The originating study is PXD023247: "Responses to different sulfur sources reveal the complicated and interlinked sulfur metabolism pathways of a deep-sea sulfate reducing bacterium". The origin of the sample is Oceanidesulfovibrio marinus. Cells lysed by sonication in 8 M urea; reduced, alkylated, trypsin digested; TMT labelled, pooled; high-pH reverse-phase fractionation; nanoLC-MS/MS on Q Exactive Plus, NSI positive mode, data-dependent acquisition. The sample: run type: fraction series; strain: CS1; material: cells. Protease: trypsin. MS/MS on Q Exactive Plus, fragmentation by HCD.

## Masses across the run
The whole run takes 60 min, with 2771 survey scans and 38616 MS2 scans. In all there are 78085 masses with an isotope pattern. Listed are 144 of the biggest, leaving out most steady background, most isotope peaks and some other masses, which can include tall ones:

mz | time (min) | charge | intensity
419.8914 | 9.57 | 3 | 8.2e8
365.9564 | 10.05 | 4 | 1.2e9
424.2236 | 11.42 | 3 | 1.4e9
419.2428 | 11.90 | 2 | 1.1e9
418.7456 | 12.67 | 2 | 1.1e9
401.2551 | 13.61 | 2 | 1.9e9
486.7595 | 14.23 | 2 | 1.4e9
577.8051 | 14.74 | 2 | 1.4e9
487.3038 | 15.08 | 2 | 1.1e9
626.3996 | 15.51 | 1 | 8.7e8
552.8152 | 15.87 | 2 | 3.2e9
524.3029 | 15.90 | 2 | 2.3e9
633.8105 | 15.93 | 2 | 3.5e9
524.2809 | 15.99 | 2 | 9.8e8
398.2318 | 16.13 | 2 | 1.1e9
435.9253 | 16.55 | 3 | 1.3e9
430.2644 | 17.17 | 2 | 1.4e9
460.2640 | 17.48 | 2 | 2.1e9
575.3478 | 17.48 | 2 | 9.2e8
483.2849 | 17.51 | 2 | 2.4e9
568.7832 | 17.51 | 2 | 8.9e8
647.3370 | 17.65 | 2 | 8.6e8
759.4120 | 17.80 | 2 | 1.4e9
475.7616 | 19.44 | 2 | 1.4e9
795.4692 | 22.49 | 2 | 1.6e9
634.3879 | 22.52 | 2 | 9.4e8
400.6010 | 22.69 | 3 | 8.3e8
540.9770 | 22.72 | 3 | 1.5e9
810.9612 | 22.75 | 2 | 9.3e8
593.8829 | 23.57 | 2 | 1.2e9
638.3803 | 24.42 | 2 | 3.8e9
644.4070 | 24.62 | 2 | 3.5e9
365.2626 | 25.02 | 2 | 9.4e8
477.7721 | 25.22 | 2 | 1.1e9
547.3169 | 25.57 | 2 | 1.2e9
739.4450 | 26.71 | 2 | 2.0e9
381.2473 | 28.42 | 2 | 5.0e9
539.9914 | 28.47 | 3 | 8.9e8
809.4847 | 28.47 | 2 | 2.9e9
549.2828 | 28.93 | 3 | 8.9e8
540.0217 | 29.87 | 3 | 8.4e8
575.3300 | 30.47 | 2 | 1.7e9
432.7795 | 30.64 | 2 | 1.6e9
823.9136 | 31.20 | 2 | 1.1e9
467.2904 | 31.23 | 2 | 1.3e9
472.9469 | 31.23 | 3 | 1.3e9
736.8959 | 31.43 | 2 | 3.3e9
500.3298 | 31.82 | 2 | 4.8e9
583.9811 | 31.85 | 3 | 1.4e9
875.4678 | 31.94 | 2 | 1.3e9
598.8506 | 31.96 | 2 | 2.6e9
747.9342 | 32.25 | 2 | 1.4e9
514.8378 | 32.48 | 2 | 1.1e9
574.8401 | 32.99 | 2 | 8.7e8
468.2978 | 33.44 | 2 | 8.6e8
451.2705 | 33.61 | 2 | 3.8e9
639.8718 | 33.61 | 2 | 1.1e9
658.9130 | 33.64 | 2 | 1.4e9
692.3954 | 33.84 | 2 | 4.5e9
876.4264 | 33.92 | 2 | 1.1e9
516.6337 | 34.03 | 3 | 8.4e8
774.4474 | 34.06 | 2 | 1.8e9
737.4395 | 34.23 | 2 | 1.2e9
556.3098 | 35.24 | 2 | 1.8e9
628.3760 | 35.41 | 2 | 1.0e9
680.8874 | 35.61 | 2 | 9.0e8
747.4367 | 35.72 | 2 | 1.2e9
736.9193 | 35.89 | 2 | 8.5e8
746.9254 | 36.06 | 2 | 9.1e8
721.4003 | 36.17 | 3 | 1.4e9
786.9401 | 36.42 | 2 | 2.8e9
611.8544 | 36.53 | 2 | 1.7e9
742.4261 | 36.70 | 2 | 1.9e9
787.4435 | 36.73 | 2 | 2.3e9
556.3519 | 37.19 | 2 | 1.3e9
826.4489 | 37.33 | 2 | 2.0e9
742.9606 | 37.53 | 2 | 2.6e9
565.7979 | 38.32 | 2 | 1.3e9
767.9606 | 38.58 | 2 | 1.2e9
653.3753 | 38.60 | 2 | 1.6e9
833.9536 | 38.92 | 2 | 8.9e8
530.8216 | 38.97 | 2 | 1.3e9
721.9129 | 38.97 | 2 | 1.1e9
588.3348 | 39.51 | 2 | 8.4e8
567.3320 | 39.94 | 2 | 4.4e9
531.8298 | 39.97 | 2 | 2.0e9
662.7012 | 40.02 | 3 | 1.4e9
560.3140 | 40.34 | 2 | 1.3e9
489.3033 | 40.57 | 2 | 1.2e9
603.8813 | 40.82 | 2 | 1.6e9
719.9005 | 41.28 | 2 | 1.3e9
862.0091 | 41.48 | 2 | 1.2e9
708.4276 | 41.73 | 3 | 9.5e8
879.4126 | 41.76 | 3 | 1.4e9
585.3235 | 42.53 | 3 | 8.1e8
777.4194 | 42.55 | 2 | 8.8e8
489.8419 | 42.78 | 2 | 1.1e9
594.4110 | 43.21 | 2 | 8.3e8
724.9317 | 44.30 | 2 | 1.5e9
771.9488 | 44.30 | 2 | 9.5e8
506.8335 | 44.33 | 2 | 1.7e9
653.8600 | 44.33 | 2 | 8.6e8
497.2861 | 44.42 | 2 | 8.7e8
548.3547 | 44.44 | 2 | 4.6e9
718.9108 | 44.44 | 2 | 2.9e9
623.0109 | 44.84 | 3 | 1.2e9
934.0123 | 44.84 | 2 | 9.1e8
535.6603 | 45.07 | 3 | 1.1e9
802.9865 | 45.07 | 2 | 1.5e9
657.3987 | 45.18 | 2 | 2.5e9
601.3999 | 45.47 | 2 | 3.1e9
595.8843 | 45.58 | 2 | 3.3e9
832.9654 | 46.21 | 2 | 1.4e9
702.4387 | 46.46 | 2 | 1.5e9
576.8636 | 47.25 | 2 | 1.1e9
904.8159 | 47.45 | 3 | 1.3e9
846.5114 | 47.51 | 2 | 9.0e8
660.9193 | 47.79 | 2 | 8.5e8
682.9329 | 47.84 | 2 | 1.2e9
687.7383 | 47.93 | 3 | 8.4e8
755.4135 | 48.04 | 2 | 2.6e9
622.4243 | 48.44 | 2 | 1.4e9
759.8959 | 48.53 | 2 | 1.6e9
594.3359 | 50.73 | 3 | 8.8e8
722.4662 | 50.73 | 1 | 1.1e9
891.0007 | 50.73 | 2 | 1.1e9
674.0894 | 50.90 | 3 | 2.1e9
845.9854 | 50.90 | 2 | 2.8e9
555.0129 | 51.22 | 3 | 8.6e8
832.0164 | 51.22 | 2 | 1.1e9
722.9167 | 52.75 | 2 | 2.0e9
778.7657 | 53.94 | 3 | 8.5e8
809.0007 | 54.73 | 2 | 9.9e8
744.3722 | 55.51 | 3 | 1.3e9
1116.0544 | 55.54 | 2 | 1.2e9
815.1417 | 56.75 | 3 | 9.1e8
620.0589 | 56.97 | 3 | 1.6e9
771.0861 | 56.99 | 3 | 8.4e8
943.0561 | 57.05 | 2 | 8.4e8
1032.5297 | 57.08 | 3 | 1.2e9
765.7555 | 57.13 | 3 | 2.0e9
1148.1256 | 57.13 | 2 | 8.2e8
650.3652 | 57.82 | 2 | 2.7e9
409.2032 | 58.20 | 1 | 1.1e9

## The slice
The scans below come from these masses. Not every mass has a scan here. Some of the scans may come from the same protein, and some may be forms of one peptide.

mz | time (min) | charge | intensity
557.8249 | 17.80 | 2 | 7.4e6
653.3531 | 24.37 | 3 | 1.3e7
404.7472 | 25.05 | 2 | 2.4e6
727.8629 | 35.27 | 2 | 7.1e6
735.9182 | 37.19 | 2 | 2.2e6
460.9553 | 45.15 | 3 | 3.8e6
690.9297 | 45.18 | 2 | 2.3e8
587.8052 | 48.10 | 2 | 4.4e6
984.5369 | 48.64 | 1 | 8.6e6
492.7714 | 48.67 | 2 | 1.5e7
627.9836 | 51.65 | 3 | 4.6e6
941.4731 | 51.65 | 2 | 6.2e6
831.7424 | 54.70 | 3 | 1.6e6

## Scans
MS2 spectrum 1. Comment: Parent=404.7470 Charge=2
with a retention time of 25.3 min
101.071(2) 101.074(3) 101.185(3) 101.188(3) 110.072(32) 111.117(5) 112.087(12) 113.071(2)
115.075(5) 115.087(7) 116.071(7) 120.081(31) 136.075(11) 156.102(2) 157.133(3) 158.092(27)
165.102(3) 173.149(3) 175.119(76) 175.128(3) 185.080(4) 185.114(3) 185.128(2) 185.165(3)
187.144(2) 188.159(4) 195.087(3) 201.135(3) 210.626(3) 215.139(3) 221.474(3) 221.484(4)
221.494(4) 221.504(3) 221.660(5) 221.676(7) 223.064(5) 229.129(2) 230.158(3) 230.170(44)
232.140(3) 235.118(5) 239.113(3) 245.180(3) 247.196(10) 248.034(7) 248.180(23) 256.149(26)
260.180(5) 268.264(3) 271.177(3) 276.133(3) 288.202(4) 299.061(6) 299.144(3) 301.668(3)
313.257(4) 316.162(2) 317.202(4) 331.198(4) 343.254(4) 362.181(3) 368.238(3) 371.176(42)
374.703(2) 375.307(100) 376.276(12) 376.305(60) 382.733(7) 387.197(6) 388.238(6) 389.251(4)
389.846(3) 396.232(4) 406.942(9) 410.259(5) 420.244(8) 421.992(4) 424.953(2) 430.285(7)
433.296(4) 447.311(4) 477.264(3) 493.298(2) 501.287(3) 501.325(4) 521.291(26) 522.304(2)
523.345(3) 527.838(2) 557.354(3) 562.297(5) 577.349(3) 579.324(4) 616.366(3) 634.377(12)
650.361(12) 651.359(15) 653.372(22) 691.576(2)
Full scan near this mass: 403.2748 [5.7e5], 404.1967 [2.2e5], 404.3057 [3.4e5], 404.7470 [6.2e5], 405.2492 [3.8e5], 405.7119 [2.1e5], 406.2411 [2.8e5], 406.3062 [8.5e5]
Shortlist: unknown

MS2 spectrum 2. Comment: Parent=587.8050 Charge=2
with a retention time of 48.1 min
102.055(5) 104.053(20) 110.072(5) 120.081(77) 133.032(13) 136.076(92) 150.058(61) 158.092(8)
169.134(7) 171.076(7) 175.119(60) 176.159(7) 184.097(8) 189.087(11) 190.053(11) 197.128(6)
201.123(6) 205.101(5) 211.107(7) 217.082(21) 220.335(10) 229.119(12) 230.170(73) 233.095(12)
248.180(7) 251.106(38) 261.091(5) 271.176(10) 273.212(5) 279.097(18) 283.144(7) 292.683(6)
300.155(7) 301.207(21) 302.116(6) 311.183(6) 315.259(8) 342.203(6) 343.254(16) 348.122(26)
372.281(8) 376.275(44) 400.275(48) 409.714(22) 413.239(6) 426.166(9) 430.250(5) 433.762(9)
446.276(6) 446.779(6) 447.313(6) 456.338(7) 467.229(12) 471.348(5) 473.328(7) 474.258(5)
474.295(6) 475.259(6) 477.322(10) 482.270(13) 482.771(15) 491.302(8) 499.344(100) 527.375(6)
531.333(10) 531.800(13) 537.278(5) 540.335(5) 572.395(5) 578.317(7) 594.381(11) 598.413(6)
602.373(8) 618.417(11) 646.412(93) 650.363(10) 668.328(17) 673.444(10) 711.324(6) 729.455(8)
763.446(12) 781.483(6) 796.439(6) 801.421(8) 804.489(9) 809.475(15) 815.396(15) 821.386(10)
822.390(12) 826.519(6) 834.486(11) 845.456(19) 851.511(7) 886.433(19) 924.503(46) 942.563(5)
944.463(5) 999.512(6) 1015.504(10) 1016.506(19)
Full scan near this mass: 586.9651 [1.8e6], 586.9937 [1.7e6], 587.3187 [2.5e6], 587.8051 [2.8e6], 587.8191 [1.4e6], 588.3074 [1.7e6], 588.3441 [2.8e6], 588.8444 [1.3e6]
Shortlist: {"[TMT6plex]-AVVFYDTM": "99%"}
Labelled peaks:
104.053,Imm-M
120.081,Imm-F
136.076,Imm-Y
150.058,y1
189.087,internal DT-CO
217.082,internal DT
230.170,cleaved tag
233.095,y2-H2O
251.106,y2
273.212,a1
279.097,internal YD
301.207,b1
348.122,y3-H2O
372.281,a2
400.275,b2
426.166,internal FYD
471.348,a3
499.344,b3
618.417,a4
646.412,b4
781.483,a5
809.475,b5
924.503,b6

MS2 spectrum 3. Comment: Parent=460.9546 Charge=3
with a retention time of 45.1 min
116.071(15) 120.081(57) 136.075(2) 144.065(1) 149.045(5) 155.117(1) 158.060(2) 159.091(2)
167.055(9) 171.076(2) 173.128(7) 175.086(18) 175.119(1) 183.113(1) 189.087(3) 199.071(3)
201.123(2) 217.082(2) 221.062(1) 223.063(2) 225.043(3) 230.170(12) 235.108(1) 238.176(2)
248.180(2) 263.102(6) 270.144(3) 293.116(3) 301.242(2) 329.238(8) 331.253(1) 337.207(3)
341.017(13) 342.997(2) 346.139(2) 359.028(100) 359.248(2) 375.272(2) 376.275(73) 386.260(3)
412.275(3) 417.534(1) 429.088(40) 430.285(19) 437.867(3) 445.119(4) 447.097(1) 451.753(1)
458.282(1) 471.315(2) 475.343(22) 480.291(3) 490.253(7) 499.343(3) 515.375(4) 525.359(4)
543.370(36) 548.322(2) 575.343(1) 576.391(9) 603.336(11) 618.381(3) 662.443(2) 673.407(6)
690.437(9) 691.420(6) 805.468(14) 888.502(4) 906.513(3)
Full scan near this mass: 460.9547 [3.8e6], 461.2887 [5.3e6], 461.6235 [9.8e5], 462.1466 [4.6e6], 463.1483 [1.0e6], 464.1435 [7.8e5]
Shortlist: {"[TMT6plex]-VTLFDTVK[TMT6plex]": "99%"}
Labelled peaks:
120.081,Imm-F
173.128,internal TV-CO
183.113,internal TV-H2O
189.087,internal DT-CO
199.071,internal DT-H2O
201.123,internal TV
217.082,internal DT
230.170,cleaved tag
235.108,internal FD-CO
238.176,y2++
263.102,internal FD
301.242,a1
329.238,b1
337.207,y4-H2O++
359.248,y1-NH3
376.275,y1
412.275,b2-H2O
430.285,b2
475.343,y2
515.375,a3
525.359,b3-H2O
543.370,b3
576.391,y3
662.443,a4
673.407,y4-H2O
690.437,b4
691.420,y4
805.468,b5
888.502,b6-H2O
906.513,b6

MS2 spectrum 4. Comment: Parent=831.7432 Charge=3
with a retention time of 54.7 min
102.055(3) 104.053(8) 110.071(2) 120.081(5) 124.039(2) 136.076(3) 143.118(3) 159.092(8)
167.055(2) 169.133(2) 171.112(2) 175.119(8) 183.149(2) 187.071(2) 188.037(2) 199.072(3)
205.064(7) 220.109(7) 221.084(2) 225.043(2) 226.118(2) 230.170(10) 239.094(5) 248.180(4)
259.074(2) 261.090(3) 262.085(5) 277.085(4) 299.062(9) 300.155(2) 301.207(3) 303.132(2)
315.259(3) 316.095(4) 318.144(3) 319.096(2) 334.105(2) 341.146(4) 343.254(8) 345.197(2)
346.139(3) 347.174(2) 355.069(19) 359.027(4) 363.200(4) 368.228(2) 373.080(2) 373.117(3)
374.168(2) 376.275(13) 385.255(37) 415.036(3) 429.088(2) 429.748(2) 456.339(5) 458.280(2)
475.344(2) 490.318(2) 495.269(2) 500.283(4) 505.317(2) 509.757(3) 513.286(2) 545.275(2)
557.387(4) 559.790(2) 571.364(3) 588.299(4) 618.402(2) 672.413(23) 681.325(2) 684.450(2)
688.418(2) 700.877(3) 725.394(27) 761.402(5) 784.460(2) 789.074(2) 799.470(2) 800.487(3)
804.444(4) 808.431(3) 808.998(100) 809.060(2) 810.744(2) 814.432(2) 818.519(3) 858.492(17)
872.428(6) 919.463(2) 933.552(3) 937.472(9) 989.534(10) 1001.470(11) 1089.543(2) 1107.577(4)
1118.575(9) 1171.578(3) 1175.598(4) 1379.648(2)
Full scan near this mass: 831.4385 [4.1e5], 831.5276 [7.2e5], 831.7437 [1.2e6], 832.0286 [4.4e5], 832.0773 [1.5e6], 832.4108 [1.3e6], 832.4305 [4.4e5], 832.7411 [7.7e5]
Shortlist: {"[TMT6plex]-ILTDWMEGM[Oxidation]GIEM[Oxidation]PQDPLR": "99%"}
Labelled peaks:
102.055,Imm-E
104.053,Imm-M
159.092,Imm-W
175.119,y1
230.170,cleaved tag
262.085,internal GM[Oxidation]G
300.155,internal GIE
315.259,a1
316.095,internal EGM[Oxidation]-H2O
334.105,internal EGM[Oxidation]
341.146,internal PQD
343.254,b1
363.200,y6++
368.228,y3-NH3
385.255,y3
456.339,b2
500.283,y4
557.387,b3
672.413,b4
725.394,y6
808.431,y7-CH4SO
858.492,b5
872.428,y7
937.472,y8-CH4SO
989.534,b6
1001.470,y8
1107.577,y10-CH4SO
1118.575,b7
1171.578,y10
1175.598,b8
1379.648,b10

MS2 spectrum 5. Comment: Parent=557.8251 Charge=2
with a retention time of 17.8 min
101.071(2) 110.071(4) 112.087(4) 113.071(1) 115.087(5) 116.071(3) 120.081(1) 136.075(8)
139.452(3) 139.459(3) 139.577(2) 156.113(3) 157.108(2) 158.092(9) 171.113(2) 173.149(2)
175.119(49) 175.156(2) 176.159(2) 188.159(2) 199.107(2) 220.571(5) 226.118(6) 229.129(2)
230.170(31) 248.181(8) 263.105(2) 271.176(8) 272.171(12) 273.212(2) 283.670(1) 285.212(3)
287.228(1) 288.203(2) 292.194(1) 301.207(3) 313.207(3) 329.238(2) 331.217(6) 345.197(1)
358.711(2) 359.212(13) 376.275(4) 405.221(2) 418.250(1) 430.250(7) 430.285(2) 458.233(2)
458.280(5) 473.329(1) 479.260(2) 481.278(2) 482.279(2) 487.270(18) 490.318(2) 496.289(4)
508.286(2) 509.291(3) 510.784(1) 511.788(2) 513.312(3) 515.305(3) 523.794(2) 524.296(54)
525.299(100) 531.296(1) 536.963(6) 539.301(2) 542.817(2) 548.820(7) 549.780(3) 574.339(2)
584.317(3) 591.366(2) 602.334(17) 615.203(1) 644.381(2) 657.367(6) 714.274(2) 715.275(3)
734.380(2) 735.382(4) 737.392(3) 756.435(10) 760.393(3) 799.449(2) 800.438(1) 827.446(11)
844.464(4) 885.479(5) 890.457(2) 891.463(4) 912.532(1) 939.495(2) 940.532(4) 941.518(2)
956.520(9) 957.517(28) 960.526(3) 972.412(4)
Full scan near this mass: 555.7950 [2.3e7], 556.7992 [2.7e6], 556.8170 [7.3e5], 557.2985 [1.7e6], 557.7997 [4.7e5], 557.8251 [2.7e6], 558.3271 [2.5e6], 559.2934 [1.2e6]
Shortlist: {"[TMT6plex]-TEAAPQLR": "45%"}
Labelled peaks:
101.071,Imm-Q
112.087,Imm-R-NH3
157.108,y1-H2O
158.092,y1-NH3
175.119,y1
230.170,cleaved tag
271.176,y2-NH3
288.203,y2
331.217,b1
496.289,y4-NH3
513.312,y4
531.296,b3
548.820,parent-H2O++
574.339,a4
584.317,b4-H2O
602.334,b4
799.449,a6
827.446,b6
912.532,a7
940.532,b7

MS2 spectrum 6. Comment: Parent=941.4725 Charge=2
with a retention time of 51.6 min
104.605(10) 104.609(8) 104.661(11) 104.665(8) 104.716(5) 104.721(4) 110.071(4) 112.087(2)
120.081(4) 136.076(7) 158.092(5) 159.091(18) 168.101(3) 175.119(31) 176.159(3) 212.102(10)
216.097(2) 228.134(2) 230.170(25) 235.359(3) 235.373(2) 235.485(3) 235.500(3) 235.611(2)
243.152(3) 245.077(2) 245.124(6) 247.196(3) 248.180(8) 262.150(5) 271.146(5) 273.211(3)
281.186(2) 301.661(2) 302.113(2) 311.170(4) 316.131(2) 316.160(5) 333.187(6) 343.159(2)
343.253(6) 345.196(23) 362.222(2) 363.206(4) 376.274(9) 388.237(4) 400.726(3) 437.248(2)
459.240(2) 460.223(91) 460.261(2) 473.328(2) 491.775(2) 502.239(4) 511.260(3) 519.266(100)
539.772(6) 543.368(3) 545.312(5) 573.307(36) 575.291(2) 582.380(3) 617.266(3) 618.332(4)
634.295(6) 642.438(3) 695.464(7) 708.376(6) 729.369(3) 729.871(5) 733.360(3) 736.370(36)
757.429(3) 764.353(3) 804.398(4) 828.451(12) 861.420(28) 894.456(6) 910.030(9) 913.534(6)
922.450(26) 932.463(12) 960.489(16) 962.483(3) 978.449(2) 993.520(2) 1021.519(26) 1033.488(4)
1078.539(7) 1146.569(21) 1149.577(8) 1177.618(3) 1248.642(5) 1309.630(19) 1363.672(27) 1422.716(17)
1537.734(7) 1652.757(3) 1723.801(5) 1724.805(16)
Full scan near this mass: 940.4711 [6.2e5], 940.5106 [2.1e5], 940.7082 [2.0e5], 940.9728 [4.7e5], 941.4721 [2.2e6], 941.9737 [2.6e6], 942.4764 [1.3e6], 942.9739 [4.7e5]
Shortlist: {"[TMT6plex]-DDIYWVGAVDWASR": "99%"}
Labelled peaks:
112.087,Imm-R-NH3
136.076,Imm-Y
158.092,y1-NH3
159.091,Imm-W
175.119,y1
228.134,internal VGA
230.170,cleaved tag
245.124,y2-NH3
262.150,y2
302.113,internal DW
316.160,y3-NH3
333.187,y3
343.159,internal GAVD
345.196,b1
460.223,b2
502.239,y4-NH3
519.266,y4
545.312,a3
573.307,b3
617.266,y5-NH3
634.295,y5
708.376,a4
733.360,y6
736.370,b4
804.398,y7
861.420,y8
894.456,a5
922.450,b5
932.463,parent-H2O++
960.489,y9
993.520,a6
1021.519,b6
1078.539,b7
1146.569,y10
1149.577,b8
1248.642,b9
1309.630,y11
1363.672,b10
1422.716,y12
1537.734,y13

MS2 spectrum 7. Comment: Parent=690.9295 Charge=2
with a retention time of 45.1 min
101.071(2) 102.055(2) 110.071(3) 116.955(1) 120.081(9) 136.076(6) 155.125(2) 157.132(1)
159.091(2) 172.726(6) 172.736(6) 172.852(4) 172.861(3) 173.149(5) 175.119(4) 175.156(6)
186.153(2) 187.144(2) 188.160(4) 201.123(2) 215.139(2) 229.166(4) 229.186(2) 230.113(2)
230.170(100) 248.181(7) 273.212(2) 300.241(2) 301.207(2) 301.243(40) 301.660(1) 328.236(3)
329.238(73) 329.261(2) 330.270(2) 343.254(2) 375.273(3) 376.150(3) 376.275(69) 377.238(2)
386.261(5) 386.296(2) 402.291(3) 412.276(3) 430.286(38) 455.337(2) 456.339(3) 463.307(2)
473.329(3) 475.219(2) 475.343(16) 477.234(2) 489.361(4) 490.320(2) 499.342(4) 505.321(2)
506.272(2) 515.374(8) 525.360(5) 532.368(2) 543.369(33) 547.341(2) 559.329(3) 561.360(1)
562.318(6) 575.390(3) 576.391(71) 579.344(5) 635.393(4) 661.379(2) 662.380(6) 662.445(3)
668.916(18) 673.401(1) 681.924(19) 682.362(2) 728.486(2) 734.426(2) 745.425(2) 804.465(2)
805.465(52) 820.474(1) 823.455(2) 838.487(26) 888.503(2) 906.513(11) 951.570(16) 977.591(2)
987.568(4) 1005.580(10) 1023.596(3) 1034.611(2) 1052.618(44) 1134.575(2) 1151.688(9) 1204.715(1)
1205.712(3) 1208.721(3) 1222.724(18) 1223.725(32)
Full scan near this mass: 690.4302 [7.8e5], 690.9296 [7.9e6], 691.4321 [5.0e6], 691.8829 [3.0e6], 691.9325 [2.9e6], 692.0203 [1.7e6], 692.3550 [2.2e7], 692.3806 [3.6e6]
The same neutral mass as scan 3, in a different charge state and at about the same time. Shared peaks include that scan's b1, b2, b3, b5, b6, y1, y2 and y3.
Shortlist: {"[TMT6plex]-VTLFDTVK[TMT6plex]": "95%"}
Labelled peaks:
120.081,Imm-F
187.144,internal TL-CO
201.123,internal TV
215.139,internal TL
230.170,cleaved tag
301.243,a1
329.238,b1
376.275,y1
402.291,a2
412.276,b2-H2O
430.286,b2
475.343,y2
477.234,internal TLFD
515.374,a3
525.360,b3-H2O
543.369,b3
576.391,y3
673.401,y4-H2O
681.924,parent-H2O++
805.465,b5
820.474,y5-H2O
838.487,y5
888.503,b6-H2O
906.513,b6
951.570,y6
977.591,a7
987.568,b7-H2O
1005.580,b7
1034.611,y7-H2O
1052.618,y7

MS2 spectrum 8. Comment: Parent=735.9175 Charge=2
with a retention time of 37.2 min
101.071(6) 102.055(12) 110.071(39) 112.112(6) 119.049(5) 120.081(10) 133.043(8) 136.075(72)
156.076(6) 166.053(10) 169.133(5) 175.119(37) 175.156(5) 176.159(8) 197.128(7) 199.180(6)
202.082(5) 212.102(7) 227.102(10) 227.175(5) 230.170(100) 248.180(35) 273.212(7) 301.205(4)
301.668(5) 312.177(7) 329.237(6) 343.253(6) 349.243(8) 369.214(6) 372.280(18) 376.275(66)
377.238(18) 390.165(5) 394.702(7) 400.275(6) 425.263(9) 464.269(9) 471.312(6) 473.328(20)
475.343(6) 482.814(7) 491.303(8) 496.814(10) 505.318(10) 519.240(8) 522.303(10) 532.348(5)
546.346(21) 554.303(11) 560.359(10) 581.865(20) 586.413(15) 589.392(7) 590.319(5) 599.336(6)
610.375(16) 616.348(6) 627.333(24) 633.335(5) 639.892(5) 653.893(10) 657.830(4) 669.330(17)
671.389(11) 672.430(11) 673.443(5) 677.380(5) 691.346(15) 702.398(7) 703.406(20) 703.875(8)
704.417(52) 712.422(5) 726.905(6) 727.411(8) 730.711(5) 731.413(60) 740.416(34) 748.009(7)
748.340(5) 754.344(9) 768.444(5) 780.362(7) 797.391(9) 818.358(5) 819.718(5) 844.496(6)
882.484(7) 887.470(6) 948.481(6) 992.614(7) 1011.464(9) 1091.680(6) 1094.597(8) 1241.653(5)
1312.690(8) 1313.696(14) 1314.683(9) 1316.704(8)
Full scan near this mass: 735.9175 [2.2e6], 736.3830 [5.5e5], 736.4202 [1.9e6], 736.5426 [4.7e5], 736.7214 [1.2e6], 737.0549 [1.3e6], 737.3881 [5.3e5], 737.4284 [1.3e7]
Shortlist: {"[TMT6plex]-FSYIPEEK[TMT6plex]": "98%"}
Labelled peaks:
102.055,Imm-E
120.081,Imm-F
136.075,Imm-Y
230.170,cleaved tag
349.243,a1
376.275,y1
377.238,b1
464.269,b2
505.318,y2
599.336,a3
616.348,y3-H2O
627.333,b3
712.422,a4
726.905,parent-H2O++
727.411,parent-H2O++ iso1
731.413,y4
740.416,b4
844.496,y5
1094.597,y7

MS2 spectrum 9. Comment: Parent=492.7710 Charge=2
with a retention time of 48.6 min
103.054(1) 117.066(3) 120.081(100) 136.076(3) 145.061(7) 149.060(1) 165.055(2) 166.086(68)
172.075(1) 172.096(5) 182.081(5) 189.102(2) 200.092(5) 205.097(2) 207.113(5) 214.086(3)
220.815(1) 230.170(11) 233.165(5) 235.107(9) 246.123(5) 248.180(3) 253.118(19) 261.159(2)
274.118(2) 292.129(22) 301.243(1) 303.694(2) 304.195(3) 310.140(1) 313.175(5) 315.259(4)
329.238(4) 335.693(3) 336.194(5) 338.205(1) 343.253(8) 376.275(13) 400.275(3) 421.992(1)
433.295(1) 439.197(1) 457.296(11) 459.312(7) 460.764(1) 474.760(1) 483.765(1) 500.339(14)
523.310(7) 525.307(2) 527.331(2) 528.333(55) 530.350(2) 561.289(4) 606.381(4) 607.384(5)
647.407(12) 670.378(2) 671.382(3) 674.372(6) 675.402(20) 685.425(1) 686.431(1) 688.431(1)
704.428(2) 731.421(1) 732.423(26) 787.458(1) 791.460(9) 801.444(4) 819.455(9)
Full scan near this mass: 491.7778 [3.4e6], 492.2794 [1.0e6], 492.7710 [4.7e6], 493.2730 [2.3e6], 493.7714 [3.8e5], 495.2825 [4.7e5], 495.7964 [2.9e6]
Shortlist: {"[TMT6plex]-IGGAFGSF": "99%"}
Labelled peaks:
117.066,internal GS-CO
120.081,Imm-F
145.061,internal GS
166.086,y1
205.097,internal FG
230.170,cleaved tag
235.107,y2-H2O
253.118,y2
292.129,y3-H2O
310.140,y3
315.259,a1
343.253,b1
400.275,b2
439.197,y4-H2O
457.296,b3
483.765,parent-H2O++
500.339,a4
528.333,b4
647.407,a5
675.402,b5
704.428,a6
732.423,b6
791.460,a7
801.444,b7-H2O
819.455,b7

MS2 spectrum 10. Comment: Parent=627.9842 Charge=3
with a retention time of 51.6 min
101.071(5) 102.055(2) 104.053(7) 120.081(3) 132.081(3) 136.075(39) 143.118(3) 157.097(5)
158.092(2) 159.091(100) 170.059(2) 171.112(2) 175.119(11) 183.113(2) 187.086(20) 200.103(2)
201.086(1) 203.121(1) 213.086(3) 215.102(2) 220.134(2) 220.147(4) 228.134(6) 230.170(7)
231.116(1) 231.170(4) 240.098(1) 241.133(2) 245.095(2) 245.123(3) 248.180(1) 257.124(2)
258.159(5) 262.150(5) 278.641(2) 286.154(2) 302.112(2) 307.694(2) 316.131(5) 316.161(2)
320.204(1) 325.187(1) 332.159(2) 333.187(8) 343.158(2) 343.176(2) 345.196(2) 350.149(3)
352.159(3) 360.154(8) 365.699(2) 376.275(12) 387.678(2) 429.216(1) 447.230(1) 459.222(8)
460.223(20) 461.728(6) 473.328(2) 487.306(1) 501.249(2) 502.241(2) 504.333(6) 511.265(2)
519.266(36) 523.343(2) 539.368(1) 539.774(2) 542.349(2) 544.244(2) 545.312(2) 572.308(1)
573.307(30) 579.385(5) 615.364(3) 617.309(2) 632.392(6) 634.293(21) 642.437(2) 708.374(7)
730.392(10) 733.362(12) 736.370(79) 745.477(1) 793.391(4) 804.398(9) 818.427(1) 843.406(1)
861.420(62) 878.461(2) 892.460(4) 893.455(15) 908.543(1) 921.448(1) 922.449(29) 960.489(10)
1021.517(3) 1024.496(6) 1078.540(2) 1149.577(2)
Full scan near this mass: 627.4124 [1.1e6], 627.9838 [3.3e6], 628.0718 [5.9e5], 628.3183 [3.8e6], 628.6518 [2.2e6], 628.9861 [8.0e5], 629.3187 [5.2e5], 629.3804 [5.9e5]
Same neutral mass as scan 6, in a different charge state and at about the same time. Recurring here: scan 6's y2, y3, y4, y5, y6, y7, y8 and y9.
Shortlist: {"[TMT6plex]-DDIYWVGAVDWASR": "99%"}
Labelled peaks:
136.075,Imm-Y
143.118,internal AV-CO
157.097,internal VG
158.092,y1-NH3
159.091,Imm-W
171.112,internal AV
175.119,y1
215.102,internal VD
228.134,internal VGA
230.170,cleaved tag
245.123,y2-NH3
258.159,internal WV-CO
262.150,y2
286.154,internal WV
302.112,internal DW
316.161,y3-NH3
333.187,y3
343.158,internal GAVD
343.176,internal WVG
345.196,b1
350.149,internal YW
460.223,b2
502.241,y4-NH3
519.266,y4
545.312,a3
573.307,b3
634.293,y5
708.374,a4
733.362,y6
736.370,b4
804.398,y7
843.406,y8-H2O
861.420,y8
922.449,b5
960.489,y9
1021.517,b6
1078.540,b7
1149.577,b8

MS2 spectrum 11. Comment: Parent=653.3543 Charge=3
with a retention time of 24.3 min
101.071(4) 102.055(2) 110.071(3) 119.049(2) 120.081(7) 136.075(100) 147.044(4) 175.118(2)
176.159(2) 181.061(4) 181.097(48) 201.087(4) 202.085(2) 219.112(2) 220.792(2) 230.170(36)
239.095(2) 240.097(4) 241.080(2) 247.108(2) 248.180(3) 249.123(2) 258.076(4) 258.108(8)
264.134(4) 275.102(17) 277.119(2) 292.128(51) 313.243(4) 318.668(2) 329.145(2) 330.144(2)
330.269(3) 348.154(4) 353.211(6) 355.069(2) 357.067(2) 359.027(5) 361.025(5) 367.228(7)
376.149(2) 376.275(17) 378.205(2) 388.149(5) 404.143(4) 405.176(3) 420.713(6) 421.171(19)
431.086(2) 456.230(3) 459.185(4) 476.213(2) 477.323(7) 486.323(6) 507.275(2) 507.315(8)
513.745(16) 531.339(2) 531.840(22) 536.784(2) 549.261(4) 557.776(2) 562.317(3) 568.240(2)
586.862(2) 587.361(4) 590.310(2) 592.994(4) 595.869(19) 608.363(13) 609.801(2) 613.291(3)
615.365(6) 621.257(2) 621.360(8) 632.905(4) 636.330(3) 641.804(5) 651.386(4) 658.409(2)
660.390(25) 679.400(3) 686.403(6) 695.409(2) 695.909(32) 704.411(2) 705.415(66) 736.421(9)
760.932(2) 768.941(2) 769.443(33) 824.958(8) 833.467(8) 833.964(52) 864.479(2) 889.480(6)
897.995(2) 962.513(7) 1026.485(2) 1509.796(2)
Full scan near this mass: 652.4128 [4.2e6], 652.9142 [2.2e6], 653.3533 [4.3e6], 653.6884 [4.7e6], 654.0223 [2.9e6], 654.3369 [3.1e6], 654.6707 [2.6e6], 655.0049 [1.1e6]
Shortlist: {"YQEFAEQK[TMT6plex]PTMK[TMT6plex]": "99%"}
Labelled peaks:
101.071,Imm-Q
102.055,Imm-E
120.081,Imm-F
136.075,Imm-Y
201.087,internal AE
219.112,internal FA
230.170,cleaved tag
240.097,internal QE-H2O
249.123,internal EF-CO
258.108,internal QE
264.134,a2
275.102,b2-NH3
277.119,internal EF
292.128,b2
329.145,internal AEQ
330.144,internal EFA-H2O
348.154,internal EFA
353.211,y4++
376.275,y1
404.143,b3-NH3
405.176,internal QEF
421.171,b3
476.213,internal QEFA
486.323,internal QK[TMT6plex]
507.315,y2
531.840,y5++
568.240,b4
586.862,y6-H2O++
587.361,y6-NH3++
595.869,y6++
608.363,y3
615.365,internal EQK[TMT6plex]
651.386,y7-H2O++
660.390,y7++
686.403,internal AEQK[TMT6plex]
695.909,y8++
705.415,y4
760.932,y9-NH3++
769.443,y9++
824.958,y10-H2O++
833.964,y10++
889.480,y11-NH3++
897.995,y11++

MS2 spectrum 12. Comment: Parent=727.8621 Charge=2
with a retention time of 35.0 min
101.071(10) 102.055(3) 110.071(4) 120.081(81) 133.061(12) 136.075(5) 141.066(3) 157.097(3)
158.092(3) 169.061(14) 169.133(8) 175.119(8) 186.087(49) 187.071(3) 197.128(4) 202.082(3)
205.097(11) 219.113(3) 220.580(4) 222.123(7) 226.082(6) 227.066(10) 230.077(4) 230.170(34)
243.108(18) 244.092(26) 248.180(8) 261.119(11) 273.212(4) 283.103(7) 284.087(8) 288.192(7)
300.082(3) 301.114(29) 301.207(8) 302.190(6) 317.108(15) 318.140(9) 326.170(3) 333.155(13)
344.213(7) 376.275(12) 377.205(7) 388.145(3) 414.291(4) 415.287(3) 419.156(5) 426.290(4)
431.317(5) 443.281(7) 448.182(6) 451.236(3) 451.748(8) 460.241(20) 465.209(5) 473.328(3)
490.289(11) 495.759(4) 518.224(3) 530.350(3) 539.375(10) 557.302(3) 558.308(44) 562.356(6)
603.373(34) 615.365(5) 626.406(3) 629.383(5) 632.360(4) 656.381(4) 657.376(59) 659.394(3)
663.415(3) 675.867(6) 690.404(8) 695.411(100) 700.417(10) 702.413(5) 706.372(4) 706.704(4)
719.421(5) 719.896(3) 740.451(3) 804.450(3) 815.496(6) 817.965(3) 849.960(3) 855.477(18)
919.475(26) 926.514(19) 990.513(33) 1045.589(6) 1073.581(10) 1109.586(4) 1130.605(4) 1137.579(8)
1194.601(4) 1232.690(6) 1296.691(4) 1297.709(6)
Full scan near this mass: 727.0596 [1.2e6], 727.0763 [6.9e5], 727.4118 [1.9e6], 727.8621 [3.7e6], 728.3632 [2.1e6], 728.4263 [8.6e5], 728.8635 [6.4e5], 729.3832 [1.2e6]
Shortlist: {"[TMT6plex]-M[Oxidation]LISNDAFGQN": "99%"}
Labelled peaks:
101.071,Imm-Q
120.081,Imm-F
133.061,y1
230.170,cleaved tag
243.108,y2-H2O
244.092,y2-NH3
261.119,y2
301.114,y3-NH3
317.108,internal SND
318.140,y3
333.155,internal FGQ
377.205,b1
388.145,internal SNDA
426.290,b2-CH4SO
448.182,y4-NH3
465.209,y4
490.289,b2
539.375,b3-CH4SO
603.373,b3
626.406,b4-CH4SO
690.404,b4
740.451,b5-CH4SO
804.450,b5
855.477,b6-CH4SO
919.475,b6
926.514,b7-CH4SO
990.513,b7
1073.581,b8-CH4SO
1109.586,a8
1130.605,b9-CH4SO
1137.579,b8
1194.601,b9

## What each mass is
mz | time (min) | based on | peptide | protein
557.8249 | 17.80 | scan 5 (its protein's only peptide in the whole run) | [TMT6plex]-TEAAPQLR (only a guess) | Uncharacterized protein (A0A6P1ZD71), if the peptide is right (rests on one peptide)
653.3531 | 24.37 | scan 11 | YQEFAEQK[TMT6plex]PTMK[TMT6plex] | FprA family A-type flavoprotein (A0A6P1ZEH7)
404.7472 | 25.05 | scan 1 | unknown | -
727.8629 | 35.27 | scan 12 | [TMT6plex]-M[Oxidation]LISNDAFGQN | FprA family A-type flavoprotein (A0A6P1ZEH7)
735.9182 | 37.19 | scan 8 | [TMT6plex]-FSYIPEEK[TMT6plex] | FprA family A-type flavoprotein (A0A6P1ZEH7)
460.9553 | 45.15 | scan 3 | [TMT6plex]-VTLFDTVK[TMT6plex] | FprA family A-type flavoprotein (A0A6P1ZEH7)
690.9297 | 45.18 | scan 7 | [TMT6plex]-VTLFDTVK[TMT6plex] | FprA family A-type flavoprotein (A0A6P1ZEH7)
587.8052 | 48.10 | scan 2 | [TMT6plex]-AVVFYDTM | FprA family A-type flavoprotein (A0A6P1ZEH7)
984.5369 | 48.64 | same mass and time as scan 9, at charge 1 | [TMT6plex]-IGGAFGSF | FprA family A-type flavoprotein (A0A6P1ZEH7)
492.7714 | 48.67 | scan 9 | [TMT6plex]-IGGAFGSF | FprA family A-type flavoprotein (A0A6P1ZEH7)
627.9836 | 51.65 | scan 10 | [TMT6plex]-DDIYWVGAVDWASR | FprA family A-type flavoprotein (A0A6P1ZEH7)
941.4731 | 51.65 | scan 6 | [TMT6plex]-DDIYWVGAVDWASR | FprA family A-type flavoprotein (A0A6P1ZEH7)
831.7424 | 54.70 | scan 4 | [TMT6plex]-ILTDWMEGM[Oxidation]GIEM[Oxidation]PQDPLR | FprA family A-type flavoprotein (A0A6P1ZEH7)

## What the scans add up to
- Scans 2, 3, 4, 6, 7, 8, 9, 10, 11 and 12: 8 peptides of FprA family A-type flavoprotein (DQK91_13865, A0A6P1ZEH7). These scans cover residues 8-21, 45-52, 154-172, 244-263, 339-346 and 355-373 of its 403 residues.